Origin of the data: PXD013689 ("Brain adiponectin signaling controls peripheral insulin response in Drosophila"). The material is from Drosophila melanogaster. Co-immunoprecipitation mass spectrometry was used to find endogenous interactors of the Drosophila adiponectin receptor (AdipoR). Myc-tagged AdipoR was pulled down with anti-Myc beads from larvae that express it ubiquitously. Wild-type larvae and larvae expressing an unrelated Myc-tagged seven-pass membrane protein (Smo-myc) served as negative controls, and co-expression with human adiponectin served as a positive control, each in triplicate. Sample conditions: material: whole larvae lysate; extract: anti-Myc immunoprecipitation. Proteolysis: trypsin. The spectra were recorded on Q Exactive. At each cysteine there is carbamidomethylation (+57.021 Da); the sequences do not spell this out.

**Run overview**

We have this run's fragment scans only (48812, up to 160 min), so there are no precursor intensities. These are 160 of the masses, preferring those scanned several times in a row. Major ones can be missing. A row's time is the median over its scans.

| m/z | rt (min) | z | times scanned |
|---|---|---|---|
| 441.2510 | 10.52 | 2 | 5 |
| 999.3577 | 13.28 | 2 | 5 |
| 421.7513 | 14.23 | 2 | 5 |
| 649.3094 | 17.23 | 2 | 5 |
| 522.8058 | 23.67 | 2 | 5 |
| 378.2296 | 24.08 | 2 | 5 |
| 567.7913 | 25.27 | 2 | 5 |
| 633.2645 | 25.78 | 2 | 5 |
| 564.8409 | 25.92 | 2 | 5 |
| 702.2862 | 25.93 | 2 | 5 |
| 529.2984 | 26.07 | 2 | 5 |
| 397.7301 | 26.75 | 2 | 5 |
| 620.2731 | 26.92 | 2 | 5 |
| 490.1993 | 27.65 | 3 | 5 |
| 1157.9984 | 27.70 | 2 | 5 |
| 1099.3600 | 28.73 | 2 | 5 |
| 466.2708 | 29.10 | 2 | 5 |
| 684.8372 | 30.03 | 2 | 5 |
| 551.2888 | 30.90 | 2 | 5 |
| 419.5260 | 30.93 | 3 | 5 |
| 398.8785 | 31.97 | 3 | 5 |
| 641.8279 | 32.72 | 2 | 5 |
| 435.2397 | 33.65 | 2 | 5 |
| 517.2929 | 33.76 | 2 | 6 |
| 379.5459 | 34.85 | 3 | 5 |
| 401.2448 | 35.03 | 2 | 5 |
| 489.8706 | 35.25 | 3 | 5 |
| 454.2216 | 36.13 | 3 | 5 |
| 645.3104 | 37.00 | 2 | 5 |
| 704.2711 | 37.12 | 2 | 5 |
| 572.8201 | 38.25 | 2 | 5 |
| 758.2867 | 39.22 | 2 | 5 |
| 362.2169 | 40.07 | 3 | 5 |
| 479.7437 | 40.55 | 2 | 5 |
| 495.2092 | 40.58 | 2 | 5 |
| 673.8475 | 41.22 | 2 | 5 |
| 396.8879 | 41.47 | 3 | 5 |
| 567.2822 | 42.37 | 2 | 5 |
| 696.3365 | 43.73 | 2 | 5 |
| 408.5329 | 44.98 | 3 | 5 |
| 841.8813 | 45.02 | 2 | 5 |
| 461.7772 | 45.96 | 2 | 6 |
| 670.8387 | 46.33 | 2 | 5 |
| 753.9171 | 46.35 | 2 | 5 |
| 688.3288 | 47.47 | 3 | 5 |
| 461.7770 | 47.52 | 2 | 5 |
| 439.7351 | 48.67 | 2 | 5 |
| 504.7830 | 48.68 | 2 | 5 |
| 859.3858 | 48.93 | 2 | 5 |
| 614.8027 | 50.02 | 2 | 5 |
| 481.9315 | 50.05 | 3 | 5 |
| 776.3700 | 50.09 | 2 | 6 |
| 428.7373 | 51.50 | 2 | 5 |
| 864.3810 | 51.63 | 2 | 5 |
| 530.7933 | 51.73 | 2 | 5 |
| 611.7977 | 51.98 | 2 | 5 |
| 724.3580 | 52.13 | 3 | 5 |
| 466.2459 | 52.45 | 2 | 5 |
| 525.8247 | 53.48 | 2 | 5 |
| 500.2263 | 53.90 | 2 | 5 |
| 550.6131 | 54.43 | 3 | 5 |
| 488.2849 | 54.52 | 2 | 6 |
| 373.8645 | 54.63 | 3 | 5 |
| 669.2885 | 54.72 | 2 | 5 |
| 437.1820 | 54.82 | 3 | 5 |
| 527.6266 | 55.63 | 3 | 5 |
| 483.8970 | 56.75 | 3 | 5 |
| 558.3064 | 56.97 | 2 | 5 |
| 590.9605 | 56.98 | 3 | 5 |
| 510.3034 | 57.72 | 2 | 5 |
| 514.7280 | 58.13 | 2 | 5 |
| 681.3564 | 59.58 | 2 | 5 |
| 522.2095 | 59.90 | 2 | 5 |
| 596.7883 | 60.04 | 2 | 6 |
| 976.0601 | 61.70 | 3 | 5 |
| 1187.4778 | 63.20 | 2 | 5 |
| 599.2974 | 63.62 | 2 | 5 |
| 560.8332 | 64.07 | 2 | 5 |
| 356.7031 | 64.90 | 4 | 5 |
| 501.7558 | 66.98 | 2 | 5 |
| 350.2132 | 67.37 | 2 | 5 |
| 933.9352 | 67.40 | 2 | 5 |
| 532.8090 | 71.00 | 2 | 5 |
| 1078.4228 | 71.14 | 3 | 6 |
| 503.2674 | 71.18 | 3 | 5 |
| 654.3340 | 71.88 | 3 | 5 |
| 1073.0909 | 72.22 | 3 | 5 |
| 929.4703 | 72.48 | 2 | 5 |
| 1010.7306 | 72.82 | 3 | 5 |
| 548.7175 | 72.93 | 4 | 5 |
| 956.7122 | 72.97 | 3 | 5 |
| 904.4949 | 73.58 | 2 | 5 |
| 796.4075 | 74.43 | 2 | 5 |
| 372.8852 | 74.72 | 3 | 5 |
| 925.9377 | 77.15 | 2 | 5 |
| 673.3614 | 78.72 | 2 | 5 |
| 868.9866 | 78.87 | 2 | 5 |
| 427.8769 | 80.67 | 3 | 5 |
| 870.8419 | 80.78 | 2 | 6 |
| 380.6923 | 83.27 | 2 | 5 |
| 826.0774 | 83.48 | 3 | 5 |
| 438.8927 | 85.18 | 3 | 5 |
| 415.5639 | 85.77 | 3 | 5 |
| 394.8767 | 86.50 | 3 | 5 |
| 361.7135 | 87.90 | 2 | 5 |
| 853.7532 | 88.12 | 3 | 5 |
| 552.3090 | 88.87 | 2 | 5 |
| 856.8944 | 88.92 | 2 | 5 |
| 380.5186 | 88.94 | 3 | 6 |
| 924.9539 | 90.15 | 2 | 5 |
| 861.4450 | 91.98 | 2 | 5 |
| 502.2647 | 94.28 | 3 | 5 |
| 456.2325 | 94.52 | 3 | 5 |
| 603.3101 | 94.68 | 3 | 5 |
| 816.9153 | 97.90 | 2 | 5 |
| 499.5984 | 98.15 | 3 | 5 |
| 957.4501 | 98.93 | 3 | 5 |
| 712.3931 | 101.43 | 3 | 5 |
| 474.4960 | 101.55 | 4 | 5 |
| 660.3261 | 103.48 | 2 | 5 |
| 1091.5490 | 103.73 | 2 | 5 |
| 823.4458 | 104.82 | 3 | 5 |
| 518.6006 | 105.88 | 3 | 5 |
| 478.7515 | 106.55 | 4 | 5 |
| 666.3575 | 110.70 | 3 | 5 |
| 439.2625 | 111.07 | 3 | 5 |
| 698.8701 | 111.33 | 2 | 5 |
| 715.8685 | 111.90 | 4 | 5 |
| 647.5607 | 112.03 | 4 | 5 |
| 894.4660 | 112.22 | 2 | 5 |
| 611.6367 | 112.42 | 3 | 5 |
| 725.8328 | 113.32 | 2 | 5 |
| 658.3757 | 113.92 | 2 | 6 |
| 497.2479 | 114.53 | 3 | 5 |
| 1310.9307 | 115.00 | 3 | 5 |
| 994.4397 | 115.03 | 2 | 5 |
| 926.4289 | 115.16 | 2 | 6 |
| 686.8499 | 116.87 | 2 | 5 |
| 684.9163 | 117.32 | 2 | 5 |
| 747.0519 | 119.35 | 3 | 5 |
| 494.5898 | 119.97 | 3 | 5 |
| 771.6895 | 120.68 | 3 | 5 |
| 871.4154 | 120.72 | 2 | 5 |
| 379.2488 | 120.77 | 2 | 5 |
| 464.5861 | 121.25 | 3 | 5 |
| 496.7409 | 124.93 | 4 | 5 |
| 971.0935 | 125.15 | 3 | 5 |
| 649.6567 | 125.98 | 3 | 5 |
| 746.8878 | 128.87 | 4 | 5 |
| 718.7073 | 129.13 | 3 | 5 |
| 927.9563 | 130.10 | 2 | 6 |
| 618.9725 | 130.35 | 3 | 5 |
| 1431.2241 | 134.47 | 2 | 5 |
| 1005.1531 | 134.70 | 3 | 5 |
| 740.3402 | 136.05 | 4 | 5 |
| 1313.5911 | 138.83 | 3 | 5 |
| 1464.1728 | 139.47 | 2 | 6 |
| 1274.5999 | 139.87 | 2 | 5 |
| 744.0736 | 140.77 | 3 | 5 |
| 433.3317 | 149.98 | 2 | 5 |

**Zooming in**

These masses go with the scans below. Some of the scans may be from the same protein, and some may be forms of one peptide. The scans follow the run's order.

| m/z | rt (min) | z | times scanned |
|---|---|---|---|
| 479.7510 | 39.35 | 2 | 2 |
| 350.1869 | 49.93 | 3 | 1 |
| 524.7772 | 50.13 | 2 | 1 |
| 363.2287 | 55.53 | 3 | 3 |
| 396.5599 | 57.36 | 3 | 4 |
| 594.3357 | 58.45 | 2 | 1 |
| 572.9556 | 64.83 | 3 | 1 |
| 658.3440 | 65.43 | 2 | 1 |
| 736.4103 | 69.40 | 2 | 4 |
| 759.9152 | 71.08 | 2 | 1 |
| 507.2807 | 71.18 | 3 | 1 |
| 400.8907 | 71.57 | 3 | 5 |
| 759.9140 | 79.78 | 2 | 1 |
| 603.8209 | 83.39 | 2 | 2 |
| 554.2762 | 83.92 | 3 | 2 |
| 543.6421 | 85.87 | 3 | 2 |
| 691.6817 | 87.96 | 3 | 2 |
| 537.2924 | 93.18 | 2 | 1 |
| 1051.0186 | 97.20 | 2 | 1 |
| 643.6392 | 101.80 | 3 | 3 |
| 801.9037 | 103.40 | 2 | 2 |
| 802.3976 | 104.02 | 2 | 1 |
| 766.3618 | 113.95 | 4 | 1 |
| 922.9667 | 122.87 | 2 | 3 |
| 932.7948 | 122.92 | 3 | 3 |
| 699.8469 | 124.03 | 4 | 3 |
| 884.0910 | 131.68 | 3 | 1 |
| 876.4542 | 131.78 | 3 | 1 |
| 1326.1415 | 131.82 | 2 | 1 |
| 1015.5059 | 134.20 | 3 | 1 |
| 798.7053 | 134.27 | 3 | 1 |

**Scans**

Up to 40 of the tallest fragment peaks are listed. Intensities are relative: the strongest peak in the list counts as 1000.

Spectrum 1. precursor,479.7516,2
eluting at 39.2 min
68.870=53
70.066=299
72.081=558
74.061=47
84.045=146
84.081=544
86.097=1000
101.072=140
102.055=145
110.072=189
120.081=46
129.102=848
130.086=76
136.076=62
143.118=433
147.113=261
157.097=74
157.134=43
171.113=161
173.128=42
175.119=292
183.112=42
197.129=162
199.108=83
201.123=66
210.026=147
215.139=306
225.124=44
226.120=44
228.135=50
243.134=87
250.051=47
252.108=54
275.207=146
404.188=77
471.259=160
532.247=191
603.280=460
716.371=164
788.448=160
Labelled peaks: y1 = 175.12, y3 = 404.19, y4 = 532.25, y5 = 603.28, y6 = 716.37, b2 = 243.13, b2-18 = 225.12, a1 = 102.06, a2 = 215.14, Imm-E-18 = 84.05, Imm-L/I = 86.10, Imm-Q = 101.07
Possible peptides:
#1 ELIAQNDR - confident, 99%
Protein: Myosin heavy chain, non-muscle (zip, Q99323)

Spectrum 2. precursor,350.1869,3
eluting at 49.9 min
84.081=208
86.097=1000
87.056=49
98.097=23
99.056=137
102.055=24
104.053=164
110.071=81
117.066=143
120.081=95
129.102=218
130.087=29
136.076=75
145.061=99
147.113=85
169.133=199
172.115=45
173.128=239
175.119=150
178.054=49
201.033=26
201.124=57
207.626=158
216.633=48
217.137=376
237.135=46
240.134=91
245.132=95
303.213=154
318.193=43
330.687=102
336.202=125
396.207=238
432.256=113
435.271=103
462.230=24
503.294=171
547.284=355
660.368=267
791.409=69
Labelled peaks: y1 = 175.12, y2 = 303.21, y3 = 432.26, y3^2+ = 216.63, y4 = 547.28, y5 = 660.37, y5^2+ = 330.69, y6 = 791.41, y6^2+ = 396.21, b2 = 145.06, y3-18^2+ = 207.63, b3-18 = 240.13, a2 = 117.07, int SL-28 = 173.13, int SL = 201.12, int LM-28 = 217.14, int LM = 245.13, Imm-K-17 = 84.08, Imm-L/I = 86.10, Imm-E = 102.06, Imm-M = 104.05
Possible peptides:
#1 GSLMIDEKR - confident, 99%
Protein: Myosin heavy chain, non-muscle (zip, Q99323)

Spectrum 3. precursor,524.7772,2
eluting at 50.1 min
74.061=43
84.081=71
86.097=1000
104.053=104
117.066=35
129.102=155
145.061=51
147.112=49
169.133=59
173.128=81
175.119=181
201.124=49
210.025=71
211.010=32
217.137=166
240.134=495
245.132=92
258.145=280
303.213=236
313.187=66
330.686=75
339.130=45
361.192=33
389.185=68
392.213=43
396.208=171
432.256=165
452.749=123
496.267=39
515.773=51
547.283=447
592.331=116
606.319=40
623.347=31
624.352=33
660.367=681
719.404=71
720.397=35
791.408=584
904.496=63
Same neutral mass as scan 2, at another charge and at about the same time. Recurring here: scan 2's y1, y2, y3, y4, y5, y5^2+, y6 and y6^2+.
Labelled peaks: y1 = 175.12, y2 = 303.21, y3 = 432.26, y4 = 547.28, y5 = 660.37, y5^2+ = 330.69, y6 = 791.41, y6^2+ = 396.21, y7 = 904.50, y7^2+ = 452.75, y8^2+ = 496.27, b2 = 145.06, b3 = 258.15, b4 = 389.19, b3-18 = 240.13, a2 = 117.07, a4 = 361.19, p-18^2+ = 515.77, int SL-28 = 173.13, int SL = 201.12, int LM-28 = 217.14, int LM = 245.13, Imm-K-17 = 84.08, Imm-L/I = 86.10, Imm-M = 104.05
Possible peptides:
#1 GSLMIDEKR - confident, 99%
Protein: Myosin heavy chain, non-muscle (zip, Q99323)

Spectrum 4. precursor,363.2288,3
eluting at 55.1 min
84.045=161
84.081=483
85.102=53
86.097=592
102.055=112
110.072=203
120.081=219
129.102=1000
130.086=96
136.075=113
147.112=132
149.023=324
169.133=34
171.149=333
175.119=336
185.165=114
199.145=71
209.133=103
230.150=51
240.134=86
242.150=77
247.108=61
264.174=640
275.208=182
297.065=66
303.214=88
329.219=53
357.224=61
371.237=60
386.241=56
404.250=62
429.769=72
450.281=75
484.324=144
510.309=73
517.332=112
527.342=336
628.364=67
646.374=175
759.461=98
Labelled peaks: y1 = 147.11, y2 = 275.21, y3 = 404.25, y4 = 517.33, y5 = 646.37, y6 = 759.46, y7^2+ = 429.77, b2 = 230.15, b3 = 329.22, y1-18 = 129.10, y1-17 = 130.09, y3-18 = 386.24, y5-18 = 628.36, p-18^3+ = 357.22, Imm-E-18 = 84.05, Imm-K-17 = 84.08, Imm-L/I = 86.10, Imm-E = 102.06
Possible peptides:
#1 TKVLELEKK - confident, 99%
Protein: Myosin heavy chain, non-muscle (zip, Q99323)

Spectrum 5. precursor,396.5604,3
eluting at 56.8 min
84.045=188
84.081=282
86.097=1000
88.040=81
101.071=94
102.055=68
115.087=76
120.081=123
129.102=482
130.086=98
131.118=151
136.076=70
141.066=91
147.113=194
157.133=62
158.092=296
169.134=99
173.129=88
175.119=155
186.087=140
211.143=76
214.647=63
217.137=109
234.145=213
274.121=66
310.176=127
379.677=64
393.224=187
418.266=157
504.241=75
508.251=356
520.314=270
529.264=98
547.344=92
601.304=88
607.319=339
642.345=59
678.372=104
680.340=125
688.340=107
Labelled peaks: y1 = 147.11, y2 = 234.15, y4 = 418.27, b5 = 529.26, b6 = 642.35, y1-18 = 129.10, y1-17 = 130.09, a2 = 115.09, Imm-E-18 = 84.05, Imm-K-17 = 84.08, Imm-L/I = 86.10, Imm-Q = 101.07, Imm-E = 102.06
Possible peptides:
#1 AAKEELQALSK - confident, 99%
Protein: Myosin heavy chain, non-muscle (zip, Q99323)

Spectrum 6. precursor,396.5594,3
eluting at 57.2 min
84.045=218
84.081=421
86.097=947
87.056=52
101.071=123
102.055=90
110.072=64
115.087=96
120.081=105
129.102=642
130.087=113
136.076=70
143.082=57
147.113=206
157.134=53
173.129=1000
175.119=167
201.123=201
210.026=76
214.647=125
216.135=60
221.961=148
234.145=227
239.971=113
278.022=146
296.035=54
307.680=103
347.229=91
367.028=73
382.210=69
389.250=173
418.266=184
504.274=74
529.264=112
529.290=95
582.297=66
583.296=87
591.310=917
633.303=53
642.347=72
Same precursor as scan 5 and at about the same time. The peaks in common include that scan's b5, b6, y1, y2 and y4.
Labelled peaks: y1 = 147.11, y2 = 234.15, y3 = 347.23, y4 = 418.27, b2 = 143.08, b5 = 529.26, b6 = 642.35, y1-18 = 129.10, y1-17 = 130.09, y2-18 = 216.14, y4-17^2+ = 201.12, b4-18 = 382.21, a2 = 115.09, Imm-E-18 = 84.05, Imm-K-17 = 84.08, Imm-L/I = 86.10, Imm-Q = 101.07, Imm-E = 102.06
Possible peptides:
#1 AAKEELQALSK - confident, 99%
Protein: Myosin heavy chain, non-muscle (zip, Q99323)

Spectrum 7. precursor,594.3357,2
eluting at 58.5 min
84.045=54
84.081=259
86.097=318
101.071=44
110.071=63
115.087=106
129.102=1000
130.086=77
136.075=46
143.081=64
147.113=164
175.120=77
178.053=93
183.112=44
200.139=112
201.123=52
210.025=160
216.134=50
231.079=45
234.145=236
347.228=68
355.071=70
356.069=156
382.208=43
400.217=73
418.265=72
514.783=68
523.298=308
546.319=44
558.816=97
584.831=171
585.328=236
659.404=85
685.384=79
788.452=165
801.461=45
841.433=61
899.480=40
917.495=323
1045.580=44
The same neutral mass as scan 6, at another charge. Recurring here: that scan's b2, y1, y2, y3 and y4.
Labelled peaks: y1 = 147.11, y2 = 234.15, y3 = 347.23, y4 = 418.27, y5 = 546.32, y6 = 659.40, y7 = 788.45, y8 = 917.50, y9 = 1045.58, y9^2+ = 523.30, y10^2+ = 558.82, b2 = 143.08, b4 = 400.22, b8 = 841.43, y1-18 = 129.10, y1-17 = 130.09, y2-18 = 216.13, y8-18 = 899.48, y9-17^2+ = 514.78, b4-18 = 382.21, a2 = 115.09, p-18^2+ = 585.33, int LS-18 = 183.11, int AK = 200.14, int LS = 201.12, Imm-E-18 = 84.05, Imm-K-17 = 84.08, Imm-L/I = 86.10, Imm-Q = 101.07
Possible peptides:
#1 AAKEELQALSK - confident, 99%
Protein: Myosin heavy chain, non-muscle (zip, Q99323)

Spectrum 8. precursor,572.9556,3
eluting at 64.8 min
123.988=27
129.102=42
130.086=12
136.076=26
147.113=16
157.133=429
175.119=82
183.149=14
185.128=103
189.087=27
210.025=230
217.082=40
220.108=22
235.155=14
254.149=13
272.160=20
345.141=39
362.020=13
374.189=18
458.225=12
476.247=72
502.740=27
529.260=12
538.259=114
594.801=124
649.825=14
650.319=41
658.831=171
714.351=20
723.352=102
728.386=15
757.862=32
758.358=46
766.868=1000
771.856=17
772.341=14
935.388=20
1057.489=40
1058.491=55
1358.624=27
Labelled peaks: y1 = 175.12, y4 = 476.25, y6^2+ = 374.19, y8^2+ = 502.74, y9^2+ = 538.26, y10^2+ = 594.80, y11^2+ = 658.83, y12^2+ = 723.35, y13^2+ = 766.87, b2 = 185.13, b3 = 272.16, b5 = 529.26, y9-17 = 1058.49, y11-18^2+ = 649.83, y11-17^2+ = 650.32, y12-18^2+ = 714.35, y13-18^2+ = 757.86, y13-17^2+ = 758.36, b3-18 = 254.15, a2 = 157.13, int SE-28 = 189.09, int SE = 217.08, int SEQ = 345.14, int ISEQ = 458.23
Possible peptides:
#1 AISEQIAQERDTAER - confident, 99%
Protein: Myosin heavy chain, non-muscle (zip, Q99323)

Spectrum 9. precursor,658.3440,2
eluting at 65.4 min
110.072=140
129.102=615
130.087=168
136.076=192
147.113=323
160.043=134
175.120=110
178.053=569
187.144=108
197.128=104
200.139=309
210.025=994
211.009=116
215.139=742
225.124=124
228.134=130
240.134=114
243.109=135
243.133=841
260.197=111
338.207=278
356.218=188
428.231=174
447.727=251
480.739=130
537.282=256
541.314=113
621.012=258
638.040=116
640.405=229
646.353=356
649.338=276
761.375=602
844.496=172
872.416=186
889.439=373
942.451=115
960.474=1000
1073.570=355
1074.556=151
Against scan 1, the neutral mass is about 357.18 Da heavier. The peaks in common include that scan's b2. Shifted by that mass: scan 1's y3 to 761.38 (y6 here), y4 to 889.44 (y7 here), y5 to 960.47 (y8 here), y6 to 1073.57 (y9 here).
Labelled peaks: y1 = 147.11, y5 = 646.35, y6 = 761.38, y7 = 889.44, y8 = 960.47, y8^2+ = 480.74, y9 = 1073.57, y9^2+ = 537.28, b2 = 243.13, b3 = 356.22, y1-18 = 129.10, y1-17 = 130.09, y7-17 = 872.42, b2-18 = 225.12, b3-18 = 338.21, a2 = 215.14, p-18^2+ = 649.34
Possible peptides:
#1 ELIAQN[Deamidated]DRLDK - confident, 99%
Protein: Myosin heavy chain, non-muscle (zip, Q99323)

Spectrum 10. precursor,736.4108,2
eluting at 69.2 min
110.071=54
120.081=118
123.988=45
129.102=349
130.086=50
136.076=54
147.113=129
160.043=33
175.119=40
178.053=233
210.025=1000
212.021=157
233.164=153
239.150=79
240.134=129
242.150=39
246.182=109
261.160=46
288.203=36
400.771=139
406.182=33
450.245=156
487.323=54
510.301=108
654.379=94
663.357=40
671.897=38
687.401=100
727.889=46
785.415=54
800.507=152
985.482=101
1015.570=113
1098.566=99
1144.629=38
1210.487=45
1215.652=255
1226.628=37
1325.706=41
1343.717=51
Labelled peaks: y1 = 147.11, y2 = 246.18, y4 = 487.32, y6 = 687.40, y9 = 1015.57, y10 = 1144.63, y11 = 1215.65, y12 = 1343.72, b7 = 785.42, b9 = 985.48, b10 = 1098.57, b11 = 1226.63, b12 = 1325.71, b12^2+ = 663.36, y1-18 = 129.10, y1-17 = 130.09, b2-18 = 239.15, b2-17 = 240.13, p-17^2+ = 727.89
Possible peptides:
#1 KQAESQIAELQVK - confident, 99%
Protein: Myosin heavy chain, non-muscle (zip, Q99323)

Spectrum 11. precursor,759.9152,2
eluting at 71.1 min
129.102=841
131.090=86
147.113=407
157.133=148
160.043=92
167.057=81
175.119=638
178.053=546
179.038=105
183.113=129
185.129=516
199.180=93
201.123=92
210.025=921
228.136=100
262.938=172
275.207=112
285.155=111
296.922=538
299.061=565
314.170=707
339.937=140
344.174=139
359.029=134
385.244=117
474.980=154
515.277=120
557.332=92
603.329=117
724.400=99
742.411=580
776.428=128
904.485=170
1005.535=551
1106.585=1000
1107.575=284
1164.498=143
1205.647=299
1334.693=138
Labelled peaks: y1 = 147.11, y2 = 275.21, y6 = 776.43, y7 = 904.49, y8 = 1005.54, y9 = 1106.59, y10 = 1205.65, y10^2+ = 603.33, y11 = 1334.69, b2 = 185.13, b3 = 314.17, y1-18 = 129.10, a2 = 157.13
Possible peptides:
#1 LAEVTTQMQEIKK - confident, 99%
Protein: Myosin heavy chain, non-muscle (zip, Q99323)

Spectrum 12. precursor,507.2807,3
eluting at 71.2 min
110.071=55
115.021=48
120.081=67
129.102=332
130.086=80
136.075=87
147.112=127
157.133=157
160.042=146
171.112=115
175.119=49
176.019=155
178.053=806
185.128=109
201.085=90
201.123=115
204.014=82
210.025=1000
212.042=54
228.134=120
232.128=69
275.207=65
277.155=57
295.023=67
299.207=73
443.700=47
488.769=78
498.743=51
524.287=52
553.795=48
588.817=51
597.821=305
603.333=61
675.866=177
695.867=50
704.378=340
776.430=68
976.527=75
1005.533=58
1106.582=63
Labelled peaks: y1 = 147.11, y2 = 275.21, y6 = 776.43, y8 = 1005.53, y9 = 1106.58, y9^2+ = 553.80, y10^2+ = 603.33, b2 = 185.13, y1-18 = 129.10, y1-17 = 130.09, a2 = 157.13
Possible peptides:
#1 LAEVTTQMQEIKK via the M+1 peak - probable, 90%
Protein: Myosin heavy chain, non-muscle (zip, Q99323)

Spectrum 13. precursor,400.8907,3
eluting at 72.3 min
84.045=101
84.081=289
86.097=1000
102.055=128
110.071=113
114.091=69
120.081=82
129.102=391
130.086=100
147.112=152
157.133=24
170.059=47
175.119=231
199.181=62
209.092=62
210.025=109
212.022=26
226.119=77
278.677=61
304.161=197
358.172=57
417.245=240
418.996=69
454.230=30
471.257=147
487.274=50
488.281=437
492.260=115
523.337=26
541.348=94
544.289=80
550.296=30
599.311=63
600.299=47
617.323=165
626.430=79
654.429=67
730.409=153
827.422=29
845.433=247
Labelled peaks: y1 = 175.12, y2 = 304.16, y3 = 417.25, y4 = 488.28, y5 = 617.32, y6 = 730.41, y7 = 845.43, y8^2+ = 487.27, y9^2+ = 544.29, b4 = 471.26, y5-18 = 599.31, y5-17 = 600.30, y7-18 = 827.42, b4-17 = 454.23, int NKD = 358.17, Imm-E-18 = 84.05, Imm-K-17 = 84.08, Imm-L/I = 86.10, Imm-E = 102.06
Possible peptides:
#1 LNKDIEALER - confident, 99%
Protein: Myosin heavy chain, non-muscle (zip, Q99323)

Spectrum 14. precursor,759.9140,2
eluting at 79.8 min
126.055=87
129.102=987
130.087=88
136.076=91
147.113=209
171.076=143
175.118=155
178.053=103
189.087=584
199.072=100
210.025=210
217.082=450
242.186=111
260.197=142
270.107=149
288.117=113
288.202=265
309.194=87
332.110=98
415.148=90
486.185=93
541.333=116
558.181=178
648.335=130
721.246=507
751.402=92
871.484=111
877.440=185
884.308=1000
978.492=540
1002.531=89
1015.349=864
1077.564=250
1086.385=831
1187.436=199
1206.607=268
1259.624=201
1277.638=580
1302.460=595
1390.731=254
Labelled peaks: y1 = 147.11, y2 = 260.20, y5 = 648.34, y7 = 877.44, y8 = 978.49, y9 = 1077.56, y10 = 1206.61, y11 = 1277.64, y12 = 1390.73, b2 = 242.19, b5 = 541.33, b8 = 871.48, b9 = 1002.53, b11 = 1259.62, y1-18 = 129.10, y1-17 = 130.09, p-17^2+ = 751.40
Possible peptides:
#1 KLAEVTTQMQEIK - confident, 99%
Protein: Myosin heavy chain, non-muscle (zip, Q99323)

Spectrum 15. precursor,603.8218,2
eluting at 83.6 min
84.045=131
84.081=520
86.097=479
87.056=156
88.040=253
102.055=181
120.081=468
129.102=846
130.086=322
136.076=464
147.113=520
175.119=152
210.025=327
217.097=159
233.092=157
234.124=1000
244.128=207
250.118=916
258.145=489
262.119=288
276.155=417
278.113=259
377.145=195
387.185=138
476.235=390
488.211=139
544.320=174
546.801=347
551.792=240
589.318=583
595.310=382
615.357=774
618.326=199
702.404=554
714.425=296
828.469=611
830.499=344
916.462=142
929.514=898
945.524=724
Labelled peaks: y1 = 147.11, y2 = 276.16, y4 = 476.24, y5 = 589.32, y6 = 702.40, y7 = 830.50, y8 = 945.52, y9^2+ = 546.80, b2 = 262.12, b3 = 377.15, b5 = 618.33, y1-18 = 129.10, y1-17 = 130.09, y2-18 = 258.15, y3-18 = 387.19, b4-17 = 488.21, a1 = 87.06, a2 = 234.12, p-17^2+ = 595.31, int DK = 244.13, Imm-E-18 = 84.05, Imm-K-17 = 84.08, Imm-L/I = 86.10, Imm-D = 88.04, Imm-E = 102.06, Imm-F = 120.08
Possible peptides:
#1 NFDKILAEEK - confident, 99%
Protein: Myosin heavy chain, non-muscle (zip, Q99323)

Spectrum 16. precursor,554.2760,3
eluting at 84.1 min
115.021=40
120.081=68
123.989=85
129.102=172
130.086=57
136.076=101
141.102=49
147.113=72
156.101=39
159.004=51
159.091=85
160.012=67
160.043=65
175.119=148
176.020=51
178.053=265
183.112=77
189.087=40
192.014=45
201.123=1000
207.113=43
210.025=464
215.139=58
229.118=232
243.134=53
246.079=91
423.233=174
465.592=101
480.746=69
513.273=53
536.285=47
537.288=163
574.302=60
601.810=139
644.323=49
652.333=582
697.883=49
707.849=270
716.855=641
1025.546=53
Labelled peaks: y1 = 175.12, y6^2+ = 423.23, y7^2+ = 480.75, y8^2+ = 537.29, y9^2+ = 601.81, y10^2+ = 652.33, y11^2+ = 716.86, b2 = 229.12, y11-18^2+ = 707.85, a2 = 201.12, int LE-28 = 215.14, int LE = 243.13
Possible peptides:
#1 DLETELDEERKQR - confident, 99%
Protein: Myosin heavy chain, non-muscle (zip, Q99323)

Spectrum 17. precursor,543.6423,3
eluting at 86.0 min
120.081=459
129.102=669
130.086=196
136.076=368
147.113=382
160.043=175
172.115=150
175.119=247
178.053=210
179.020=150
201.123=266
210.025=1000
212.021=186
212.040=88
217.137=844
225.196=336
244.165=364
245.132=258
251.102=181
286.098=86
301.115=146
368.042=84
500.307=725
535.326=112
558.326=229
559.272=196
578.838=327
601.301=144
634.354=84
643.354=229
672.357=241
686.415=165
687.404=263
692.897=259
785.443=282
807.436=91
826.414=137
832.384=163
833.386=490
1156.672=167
Labelled peaks: y1 = 147.11, y4^2+ = 244.17, y6 = 687.40, y12^2+ = 672.36, y1-18 = 129.10, y1-17 = 130.09
Possible peptides:
#1 RKQAESQIAELQVK via the M+1 peak - likely, 70%
Protein: Myosin heavy chain, non-muscle (zip, Q99323), if the peptide is right

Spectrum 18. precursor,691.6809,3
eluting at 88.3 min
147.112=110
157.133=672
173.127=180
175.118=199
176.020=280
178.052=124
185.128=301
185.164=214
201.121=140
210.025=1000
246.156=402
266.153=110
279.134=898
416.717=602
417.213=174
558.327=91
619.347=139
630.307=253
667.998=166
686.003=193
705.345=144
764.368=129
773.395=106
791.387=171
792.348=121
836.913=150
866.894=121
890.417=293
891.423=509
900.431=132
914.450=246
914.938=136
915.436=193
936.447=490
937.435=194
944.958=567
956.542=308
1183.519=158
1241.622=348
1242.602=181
Against scan 8, this peptide measures about 356.18 Da heavier. Recurring here: that scan's b2 and y1. Moved by the same mass, divided by the ion's charge: that scan's y11^2+ to 836.91 (y14^2+ here), y13^2+ to 944.96 (y16^2+ here).
Labelled peaks: y1 = 175.12, y2 = 246.16, y4^2+ = 266.15, y7^2+ = 416.72, y14^2+ = 836.91, y16^2+ = 944.96, y16^3+ = 630.31, y17^3+ = 668.00, b2 = 185.13, b11 = 1241.62, b16^2+ = 914.45, y13-17^2+ = 764.37, y16-17^2+ = 936.45, a2 = 157.13, p-17^3+ = 686.00, int IS-28 = 173.13, int IS = 201.12
Possible peptides:
#1 AISEQIAQERDTAEREAR - probable, 90%
Protein: Myosin heavy chain, non-muscle (zip, Q99323)

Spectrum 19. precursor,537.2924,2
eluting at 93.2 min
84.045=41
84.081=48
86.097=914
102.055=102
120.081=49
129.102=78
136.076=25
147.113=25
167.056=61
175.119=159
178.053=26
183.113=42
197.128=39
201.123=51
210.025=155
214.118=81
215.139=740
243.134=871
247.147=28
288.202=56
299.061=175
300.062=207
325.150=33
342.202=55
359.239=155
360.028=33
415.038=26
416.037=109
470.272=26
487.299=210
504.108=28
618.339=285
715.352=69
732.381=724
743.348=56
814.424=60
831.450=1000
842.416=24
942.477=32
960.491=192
Labelled peaks: y1 = 175.12, y2 = 288.20, y3 = 359.24, y4 = 487.30, y5 = 618.34, y6 = 732.38, y7 = 831.45, y8 = 960.49, b2 = 243.13, b3 = 342.20, y4-17 = 470.27, y7-17 = 814.42, y8-18 = 942.48, a2 = 215.14, int VN = 214.12, Imm-E-18 = 84.05, Imm-L/I = 86.10, Imm-E = 102.06
Possible peptides:
#1 LEVNMQALR - confident, 99%
Protein: Myosin heavy chain, non-muscle (zip, Q99323)

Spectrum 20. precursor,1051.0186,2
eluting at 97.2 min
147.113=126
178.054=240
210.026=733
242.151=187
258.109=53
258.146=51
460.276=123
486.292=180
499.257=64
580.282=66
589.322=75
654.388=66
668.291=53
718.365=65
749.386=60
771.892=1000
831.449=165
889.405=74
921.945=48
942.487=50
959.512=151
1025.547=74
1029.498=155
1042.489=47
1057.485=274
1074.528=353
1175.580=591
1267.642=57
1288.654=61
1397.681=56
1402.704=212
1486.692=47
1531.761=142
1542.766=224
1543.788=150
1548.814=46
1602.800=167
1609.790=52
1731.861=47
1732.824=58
Labelled peaks: y1 = 147.11, y4 = 460.28, y5 = 589.32, y6 = 718.37, y7 = 831.45, y8 = 959.51, y9 = 1074.53, y10 = 1175.58, y11 = 1288.65, y12 = 1402.70, y13 = 1531.76, y14 = 1602.80, y15 = 1731.86, b2 = 242.15, b4 = 499.26, y8-17 = 942.49, y9-17 = 1057.49, y16-17^2+ = 921.95, p-17^2+ = 1042.49, int QE = 258.11
Possible peptides:
#1 LQQEAENITN[Deamidated]QLEEAELK - confident, 98%
Protein: Myosin heavy chain, non-muscle (zip, Q99323)

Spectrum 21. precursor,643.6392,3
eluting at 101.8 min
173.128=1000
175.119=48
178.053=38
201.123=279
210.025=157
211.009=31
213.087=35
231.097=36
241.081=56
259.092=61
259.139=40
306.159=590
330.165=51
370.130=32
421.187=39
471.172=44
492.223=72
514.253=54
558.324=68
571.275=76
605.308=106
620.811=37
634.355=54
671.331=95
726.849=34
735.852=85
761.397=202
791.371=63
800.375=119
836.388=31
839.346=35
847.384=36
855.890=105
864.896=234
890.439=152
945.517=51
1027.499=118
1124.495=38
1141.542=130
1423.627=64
Labelled peaks: y1 = 175.12, y2 = 306.16, y3 = 421.19, y4 = 492.22, y5 = 605.31, y7 = 761.40, y8 = 890.44, y9 = 1027.50, y9^2+ = 514.25, y10 = 1141.54, y10^2+ = 571.28, y11^2+ = 620.81, y12^2+ = 671.33, y13^2+ = 735.85, y14^2+ = 800.38, y15^2+ = 864.90, b2 = 201.12, b3 = 330.17, y13-18^2+ = 726.85, y14-18^2+ = 791.37, y15-18^2+ = 855.89, a2 = 173.13, int ET-18 = 213.09, int ET = 231.10, int EE-18 = 241.08, int EE = 259.09
Possible peptides:
#1 SLEEETVNHEGVLADMR - confident, 99%
Protein: Myosin heavy chain, non-muscle (zip, Q99323)

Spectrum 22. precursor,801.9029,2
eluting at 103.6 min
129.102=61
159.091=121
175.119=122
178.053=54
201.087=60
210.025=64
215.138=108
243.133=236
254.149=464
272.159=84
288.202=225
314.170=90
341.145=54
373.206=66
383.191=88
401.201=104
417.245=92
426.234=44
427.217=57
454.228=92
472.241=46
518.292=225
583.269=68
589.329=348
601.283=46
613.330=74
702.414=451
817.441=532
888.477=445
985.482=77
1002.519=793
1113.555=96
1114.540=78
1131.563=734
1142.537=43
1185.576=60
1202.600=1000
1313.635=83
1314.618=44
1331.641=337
Labelled peaks: y1 = 175.12, y2 = 288.20, y3 = 417.25, y4 = 518.29, y5 = 589.33, y6 = 702.41, y7 = 817.44, y8 = 888.48, y9 = 1002.52, y10 = 1131.56, y11 = 1202.60, y12 = 1331.64, b3 = 272.16, b4 = 401.20, b5 = 472.24, b6 = 601.28, y10-18 = 1113.56, y10-17 = 1114.54, y11-17 = 1185.58, y12-18 = 1313.64, y12-17 = 1314.62, b3-18 = 254.15, b4-18 = 383.19, b5-18 = 454.23, b6-18 = 583.27, a4 = 373.21, int EA = 201.09, int TL = 215.14, int LE = 243.13, int LEA = 314.17
Possible peptides:
#1 GTLEAENADLATELR - confident, 99%
Protein: Myosin heavy chain, non-muscle (zip, Q99323)

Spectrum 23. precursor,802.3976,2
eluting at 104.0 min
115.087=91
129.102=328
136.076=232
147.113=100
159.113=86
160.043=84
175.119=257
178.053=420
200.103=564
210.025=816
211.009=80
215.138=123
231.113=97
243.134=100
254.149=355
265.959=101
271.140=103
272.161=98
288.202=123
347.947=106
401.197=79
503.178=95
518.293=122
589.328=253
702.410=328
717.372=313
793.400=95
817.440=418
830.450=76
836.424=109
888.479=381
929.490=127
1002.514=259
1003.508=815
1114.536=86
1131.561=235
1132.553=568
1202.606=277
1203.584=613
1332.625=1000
Compared with scan 22, the neutral mass is about 0.99 Da heavier. Shared peaks include that scan's b4, y1, y2, y4, y5, y6, y7 and y8. Shifted by that mass: scan 22's y9 to 1003.51, y10 to 1132.55, y11 to 1203.58, y12 to 1332.63.
Labelled peaks: y1 = 175.12, y2 = 288.20, y4 = 518.29, y5 = 589.33, y6 = 702.41, y7 = 817.44, y8 = 888.48, y9 = 1003.51, y10 = 1132.55, y11 = 1203.58, y12 = 1332.63, b3 = 272.16, b4 = 401.20, y10-18 = 1114.54, b3-18 = 254.15, int TL = 215.14, int LE = 243.13
Possible peptides:
#1 GTLEAEN[Deamidated]ADLATELR - confident, 98%
Protein: Myosin heavy chain, non-muscle (zip, Q99323)

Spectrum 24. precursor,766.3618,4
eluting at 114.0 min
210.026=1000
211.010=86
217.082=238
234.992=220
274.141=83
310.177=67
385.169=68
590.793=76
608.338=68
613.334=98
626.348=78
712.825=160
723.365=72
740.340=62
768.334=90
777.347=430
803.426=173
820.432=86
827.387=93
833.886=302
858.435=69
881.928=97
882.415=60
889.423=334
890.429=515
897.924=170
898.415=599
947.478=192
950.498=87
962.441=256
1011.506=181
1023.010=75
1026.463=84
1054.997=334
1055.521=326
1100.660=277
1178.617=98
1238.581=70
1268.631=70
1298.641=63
Labelled peaks: y9^2+ = 590.79, y11^2+ = 712.83, y12^2+ = 777.35, y13^2+ = 833.89, y14^2+ = 897.92, y15^2+ = 962.44, y16^2+ = 1026.46, b7 = 827.39, b8 = 898.42, b9 = 1011.51, y12-18^2+ = 768.33, y20-17^2+ = 1238.58
Possible peptides:
#1 [Gln->pyro-Glu]-QIESEKEALQEQLEEDDEAKRNYER - probable, 90%
Protein: Myosin heavy chain, non-muscle (zip, Q99323)

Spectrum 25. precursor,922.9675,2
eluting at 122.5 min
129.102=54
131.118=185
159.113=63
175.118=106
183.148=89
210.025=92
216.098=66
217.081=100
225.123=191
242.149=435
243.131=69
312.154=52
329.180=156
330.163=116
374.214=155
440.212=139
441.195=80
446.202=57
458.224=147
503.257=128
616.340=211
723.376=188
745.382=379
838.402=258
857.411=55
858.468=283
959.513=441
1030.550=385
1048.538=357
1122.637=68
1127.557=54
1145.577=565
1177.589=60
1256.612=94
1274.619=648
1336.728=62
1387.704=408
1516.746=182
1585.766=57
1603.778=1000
Labelled peaks: y1 = 175.12, y3 = 374.21, y4 = 503.26, y5 = 616.34, y6 = 745.38, y7 = 858.47, y8 = 959.51, y9 = 1030.55, y10 = 1145.58, y11 = 1274.62, y12 = 1387.70, y13 = 1516.75, y14 = 1603.78, b2 = 242.15, b3 = 329.18, b4 = 458.22, y10-18 = 1127.56, y11-18 = 1256.61, y14-18 = 1585.77, y15-18^2+ = 857.41, b2-17 = 225.12, b3-17 = 312.15, b4-18 = 440.21, b4-17 = 441.20, int QS = 216.10, int SE = 217.08, int EL = 243.13, int SEL = 330.16
Possible peptides:
#1 IQSELEDATIELEAQR - confident, 99%
Protein: Myosin heavy chain, non-muscle (zip, Q99323)

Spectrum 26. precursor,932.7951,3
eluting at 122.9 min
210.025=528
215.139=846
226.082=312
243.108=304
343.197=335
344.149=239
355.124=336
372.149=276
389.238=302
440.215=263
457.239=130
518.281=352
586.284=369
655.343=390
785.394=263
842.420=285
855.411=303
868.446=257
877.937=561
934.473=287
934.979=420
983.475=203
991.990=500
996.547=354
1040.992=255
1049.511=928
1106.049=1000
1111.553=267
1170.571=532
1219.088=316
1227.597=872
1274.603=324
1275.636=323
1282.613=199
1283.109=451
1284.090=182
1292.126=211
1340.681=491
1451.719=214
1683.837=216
Labelled peaks: y3 = 389.24, y4 = 518.28, y5 = 655.34, y7 = 868.45, y8 = 996.55, y12 = 1340.68, y14^2+ = 785.39, y15 = 1683.84, y15^2+ = 842.42, y16^2+ = 877.94, y17^2+ = 934.47, y18^2+ = 991.99, y19^2+ = 1049.51, y20^2+ = 1106.05, y21^2+ = 1170.57, b2 = 215.14, b3 = 343.20, b4 = 457.24, b5 = 586.28, b11 = 1227.60, y13-17 = 1451.72, y18-17^2+ = 983.48, y19-17^2+ = 1040.99, y22-17^2+ = 1219.09, y23-18^2+ = 1282.61, y23-17^2+ = 1283.11, b4-17 = 440.22, int QN = 243.11, int QNE = 372.15, y17^2+ 13C = 934.98
Possible peptides:
#1 TLQNELDDLANTQGTADKNVHELEK - confident, 99%
Protein: Myosin heavy chain, non-muscle (zip, Q99323)

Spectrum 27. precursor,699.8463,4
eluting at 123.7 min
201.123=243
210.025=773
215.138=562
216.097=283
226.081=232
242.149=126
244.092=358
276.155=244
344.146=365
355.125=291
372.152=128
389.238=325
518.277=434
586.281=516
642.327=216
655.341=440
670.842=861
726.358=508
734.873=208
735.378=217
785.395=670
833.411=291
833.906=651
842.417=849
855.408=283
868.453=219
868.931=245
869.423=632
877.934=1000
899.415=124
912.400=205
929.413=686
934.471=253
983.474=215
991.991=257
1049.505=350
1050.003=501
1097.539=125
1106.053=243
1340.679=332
The same neutral mass as scan 26, in a different charge state. Shared peaks include that scan's y12, y14^2+, y15^2+, y16^2+, y17^2+, y18^2+, y19^2+ and y20^2+.
Labelled peaks: y2 = 276.16, y3 = 389.24, y4 = 518.28, y5 = 655.34, y7 = 868.45, y11^2+ = 642.33, y12 = 1340.68, y12^2+ = 670.84, y13^2+ = 734.87, y14^2+ = 785.40, y15^2+ = 842.42, y16^2+ = 877.93, y17^2+ = 934.47, y18^2+ = 991.99, y19^2+ = 1049.51, y20^2+ = 1106.05, b2 = 215.14, b5 = 586.28, b8 = 929.41, y13-17^2+ = 726.36, y15-18^2+ = 833.41, y15-17^2+ = 833.91, y16-18^2+ = 868.93, y16-17^2+ = 869.42, y18-17^2+ = 983.47, y20-17^2+ = 1097.54, b8-17 = 912.40, int NT = 216.10, int NE-18 = 226.08, int LQ = 242.15, int NE = 244.09, int LDD = 344.15, int QNE = 372.15, y13^2+ 13C = 735.38, y19^2+ 13C = 1050.00
Possible peptides:
#1 TLQNELDDLANTQGTADKNVHELEK - confident, 99%
Protein: Myosin heavy chain, non-muscle (zip, Q99323)

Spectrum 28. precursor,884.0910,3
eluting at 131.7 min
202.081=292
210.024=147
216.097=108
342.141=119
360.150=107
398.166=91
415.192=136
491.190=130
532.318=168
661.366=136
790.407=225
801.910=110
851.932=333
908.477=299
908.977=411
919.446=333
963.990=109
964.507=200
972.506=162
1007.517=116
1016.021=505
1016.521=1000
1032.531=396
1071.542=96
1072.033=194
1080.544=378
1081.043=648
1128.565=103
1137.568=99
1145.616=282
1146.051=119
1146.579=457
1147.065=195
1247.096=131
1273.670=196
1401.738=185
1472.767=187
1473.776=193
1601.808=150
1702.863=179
Labelled peaks: y4 = 532.32, y5 = 661.37, y6 = 790.41, y7 = 919.45, y8 = 1032.53, y9 = 1145.62, y10 = 1273.67, y11 = 1401.74, y12 = 1472.77, y13 = 1601.81, y14 = 1702.86, y14^2+ = 851.93, y15^2+ = 908.48, y16^2+ = 972.51, y17^2+ = 1016.02, y18^2+ = 1080.54, y19^2+ = 1146.05, b4 = 360.15, b5 = 491.19, y16-17^2+ = 963.99, y17-17^2+ = 1007.52, y18-18^2+ = 1071.54, y18-17^2+ = 1072.03, b4-18 = 342.14, int SN = 202.08, int SQ = 216.10, y15^2+ 13C = 908.98, y17^2+ 13C = 1016.52, y18^2+ 13C = 1081.04, y12 13C = 1473.78
Possible peptides:
#1 SASNMESQLTEAQQLLEEETRQK - confident, 99%
Protein: Myosin heavy chain, non-muscle (zip, Q99323)

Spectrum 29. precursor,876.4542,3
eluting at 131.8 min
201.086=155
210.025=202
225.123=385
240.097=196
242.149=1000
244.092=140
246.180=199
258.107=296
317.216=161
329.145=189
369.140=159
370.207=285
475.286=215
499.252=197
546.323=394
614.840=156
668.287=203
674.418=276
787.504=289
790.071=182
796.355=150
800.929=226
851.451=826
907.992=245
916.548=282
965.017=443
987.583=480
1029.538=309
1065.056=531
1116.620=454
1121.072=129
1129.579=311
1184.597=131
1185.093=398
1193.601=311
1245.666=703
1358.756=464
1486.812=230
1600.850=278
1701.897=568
Compared with scan 20, the neutral mass is about 526.32 Da heavier. Recurring here: scan 20's b2 and b4. Shifted by that mass: that scan's y9 to 1600.85 (y15 here), y10 to 1701.90 (y16 here).
Labelled peaks: y2 = 246.18, y3 = 317.22, y5 = 475.29, y6 = 546.32, y7 = 674.42, y8 = 787.50, y9 = 916.55, y10 = 987.58, y11 = 1116.62, y12 = 1245.67, y13 = 1358.76, y14 = 1486.81, y15 = 1600.85, y15^2+ = 800.93, y16 = 1701.90, y16^2+ = 851.45, y17^2+ = 907.99, y18^2+ = 965.02, y19^2+ = 1029.54, y20^2+ = 1065.06, y21^2+ = 1129.58, y22^2+ = 1193.60, b2 = 242.15, b3 = 370.21, b4 = 499.25, y21-17^2+ = 1121.07, y22-18^2+ = 1184.60, y22-17^2+ = 1185.09, b2-17 = 225.12, int EA = 201.09, int QE-18 = 240.10, int EN = 244.09, int QE = 258.11, int QEA = 329.15
Possible peptides:
#1 LQQEAENITNQLEEAELKASAAVK - confident, 99%
Protein: Myosin heavy chain, non-muscle (zip, Q99323)

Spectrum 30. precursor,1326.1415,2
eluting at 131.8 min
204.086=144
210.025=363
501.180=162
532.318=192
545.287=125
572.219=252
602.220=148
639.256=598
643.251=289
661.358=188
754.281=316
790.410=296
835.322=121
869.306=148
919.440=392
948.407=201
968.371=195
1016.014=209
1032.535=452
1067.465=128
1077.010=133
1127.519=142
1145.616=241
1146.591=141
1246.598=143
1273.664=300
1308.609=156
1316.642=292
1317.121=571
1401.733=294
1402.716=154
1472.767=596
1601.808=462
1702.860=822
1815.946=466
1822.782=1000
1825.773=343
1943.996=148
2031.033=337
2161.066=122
Labelled peaks: y4 = 532.32, y5 = 661.36, y6 = 790.41, y7 = 919.44, y8 = 1032.54, y9 = 1145.62, y10 = 1273.66, y11 = 1401.73, y12 = 1472.77, y13 = 1601.81, y14 = 1702.86, y15 = 1815.95, y16 = 1944.00, y17 = 2031.03, y17^2+ = 1016.01, y21^2+ = 1246.60, b8 = 835.32, b9 = 948.41, b6-18 = 602.22, p-17^2+ = 1317.12
Possible peptides:
#1 SASNMESQLTEAQQLLEEETRQK via the M+1 peak - confident, 99%
Protein: Myosin heavy chain, non-muscle (zip, Q99323)

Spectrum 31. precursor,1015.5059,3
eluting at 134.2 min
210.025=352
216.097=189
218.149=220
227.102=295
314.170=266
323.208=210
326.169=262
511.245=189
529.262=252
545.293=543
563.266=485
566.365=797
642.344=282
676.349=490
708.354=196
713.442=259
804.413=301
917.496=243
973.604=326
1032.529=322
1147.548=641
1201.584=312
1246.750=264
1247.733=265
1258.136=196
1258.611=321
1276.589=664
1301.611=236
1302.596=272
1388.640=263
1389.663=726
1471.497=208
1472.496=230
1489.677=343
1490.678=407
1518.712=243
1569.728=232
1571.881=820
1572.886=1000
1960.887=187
Labelled peaks: y2 = 218.15, y5 = 563.27, y6 = 676.35, y7 = 804.41, y8 = 917.50, y9 = 1032.53, y10 = 1147.55, y11 = 1276.59, y12 = 1389.66, y13 = 1518.71, y17 = 1960.89, y21^2+ = 1201.58, y22^2+ = 1258.14, b3 = 314.17, b5 = 529.26, b6 = 642.34, b5-18 = 511.25, int SQ = 216.10
Possible peptides:
#1 ALESQLAELKAQNEELEDDLQLTEDAK via the M+1 peak - confident, 99%
Protein: Myosin heavy chain, non-muscle (zip, Q99323)

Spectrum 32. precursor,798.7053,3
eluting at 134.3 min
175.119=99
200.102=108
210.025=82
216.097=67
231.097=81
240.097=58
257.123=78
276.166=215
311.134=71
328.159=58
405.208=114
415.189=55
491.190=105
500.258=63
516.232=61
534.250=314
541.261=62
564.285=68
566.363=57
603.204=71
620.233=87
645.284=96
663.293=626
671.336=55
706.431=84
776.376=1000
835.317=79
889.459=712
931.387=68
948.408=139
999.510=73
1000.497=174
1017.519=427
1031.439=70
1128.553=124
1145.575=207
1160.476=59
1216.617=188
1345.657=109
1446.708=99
Compared with scan 28, the neutral mass is about 256.16 Da lighter. Shared peaks include scan 28's b5. Shifted by that mass: scan 28's y4 to 276.17 (y2 here), y5 to 405.21 (y3 here), y6 to 534.25 (y4 here), y7 to 663.29 (y5 here), y8 to 776.38 (y6 here).
Labelled peaks: y1 = 175.12, y2 = 276.17, y3 = 405.21, y4 = 534.25, y5 = 663.29, y6 = 776.38, y7 = 889.46, y8 = 1017.52, y9 = 1145.58, y10 = 1216.62, y11 = 1345.66, y12 = 1446.71, b5 = 491.19, b6 = 620.23, b8 = 835.32, b9 = 948.41, y5-18 = 645.28, y8-18 = 999.51, y8-17 = 1000.50, y8-18^2+ = 500.26, y9-17 = 1128.55, y9-18^2+ = 564.29, b6-17 = 603.20, b9-17 = 931.39, b10-18 = 1031.44, b11-18 = 1160.48, int AQ = 200.10, int SQ = 216.10, int TE = 231.10, int QQ = 257.12, int AQQ = 328.16
Possible peptides:
#1 SASNMESQLTEAQQLLEEETR - confident, 99%
Protein: Myosin heavy chain, non-muscle (zip, Q99323)

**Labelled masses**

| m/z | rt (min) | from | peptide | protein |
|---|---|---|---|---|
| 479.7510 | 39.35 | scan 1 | ELIAQNDR | zip |
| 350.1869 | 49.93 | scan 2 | GSLMIDEKR | zip |
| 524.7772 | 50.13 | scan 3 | GSLMIDEKR | zip |
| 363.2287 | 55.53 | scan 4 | TKVLELEKK | zip |
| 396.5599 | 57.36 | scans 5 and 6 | AAKEELQALSK | zip |
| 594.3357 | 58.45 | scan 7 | AAKEELQALSK | zip |
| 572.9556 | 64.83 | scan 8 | AISEQIAQERDTAER | zip |
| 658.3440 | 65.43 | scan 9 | ELIAQN[Deamidated]DRLDK | zip |
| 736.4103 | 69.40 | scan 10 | KQAESQIAELQVK | zip |
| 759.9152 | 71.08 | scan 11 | LAEVTTQMQEIKK | zip |
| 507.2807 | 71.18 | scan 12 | LAEVTTQMQEIKK via the M+1 peak | zip |
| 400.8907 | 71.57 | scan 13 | LNKDIEALER | zip |
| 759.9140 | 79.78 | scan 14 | KLAEVTTQMQEIK | zip |
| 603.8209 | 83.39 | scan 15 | NFDKILAEEK | zip |
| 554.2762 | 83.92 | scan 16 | DLETELDEERKQR | zip |
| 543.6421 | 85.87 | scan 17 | RKQAESQIAELQVK via the M+1 peak (uncertain) | zip, if the peptide is right |
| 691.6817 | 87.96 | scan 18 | AISEQIAQERDTAEREAR | zip |
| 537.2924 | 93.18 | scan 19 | LEVNMQALR | zip |
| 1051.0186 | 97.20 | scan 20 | LQQEAENITN[Deamidated]QLEEAELK | zip |
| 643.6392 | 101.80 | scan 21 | SLEEETVNHEGVLADMR | zip |
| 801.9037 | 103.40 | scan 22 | GTLEAENADLATELR | zip |
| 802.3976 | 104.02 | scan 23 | GTLEAEN[Deamidated]ADLATELR | zip |
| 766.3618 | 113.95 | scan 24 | [Gln->pyro-Glu]-QIESEKEALQEQLEEDDEAKRNYER | zip |
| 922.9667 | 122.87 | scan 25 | IQSELEDATIELEAQR | zip |
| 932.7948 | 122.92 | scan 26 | TLQNELDDLANTQGTADKNVHELEK | zip |
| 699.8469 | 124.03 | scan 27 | TLQNELDDLANTQGTADKNVHELEK | zip |
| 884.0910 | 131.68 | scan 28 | SASNMESQLTEAQQLLEEETRQK | zip |
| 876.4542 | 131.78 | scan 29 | LQQEAENITNQLEEAELKASAAVK | zip |
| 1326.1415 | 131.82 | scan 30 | SASNMESQLTEAQQLLEEETRQK via the M+1 peak | zip |
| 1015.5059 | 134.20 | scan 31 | ALESQLAELKAQNEELEDDLQLTEDAK via the M+1 peak | zip |
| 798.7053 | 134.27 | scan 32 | SASNMESQLTEAQQLLEEETR | zip |

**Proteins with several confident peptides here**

- Scans 1, 2, 3, 4, 5, 6, 7, 8, 9, 10, 11, 12, 13, 14, 15, 16, 18, 19, 20, 21, 22, 23, 24, 25, 26, 27, 28, 29, 30, 31 and 32: 24 peptides of Myosin heavy chain, non-muscle (zip, Q99323). These scans cover residues 1266-1282, 1311-1325, 1339-1351, 1369-1415, 1424-1462, 1481-1490, 1494-1504, 1509-1533, 1536-1563, 1592-1616, 1620-1646, 1649-1657, 1684-1696, 1750-1760 and 1808-1816 of its 2057 residues. Scan 17 may belong here too.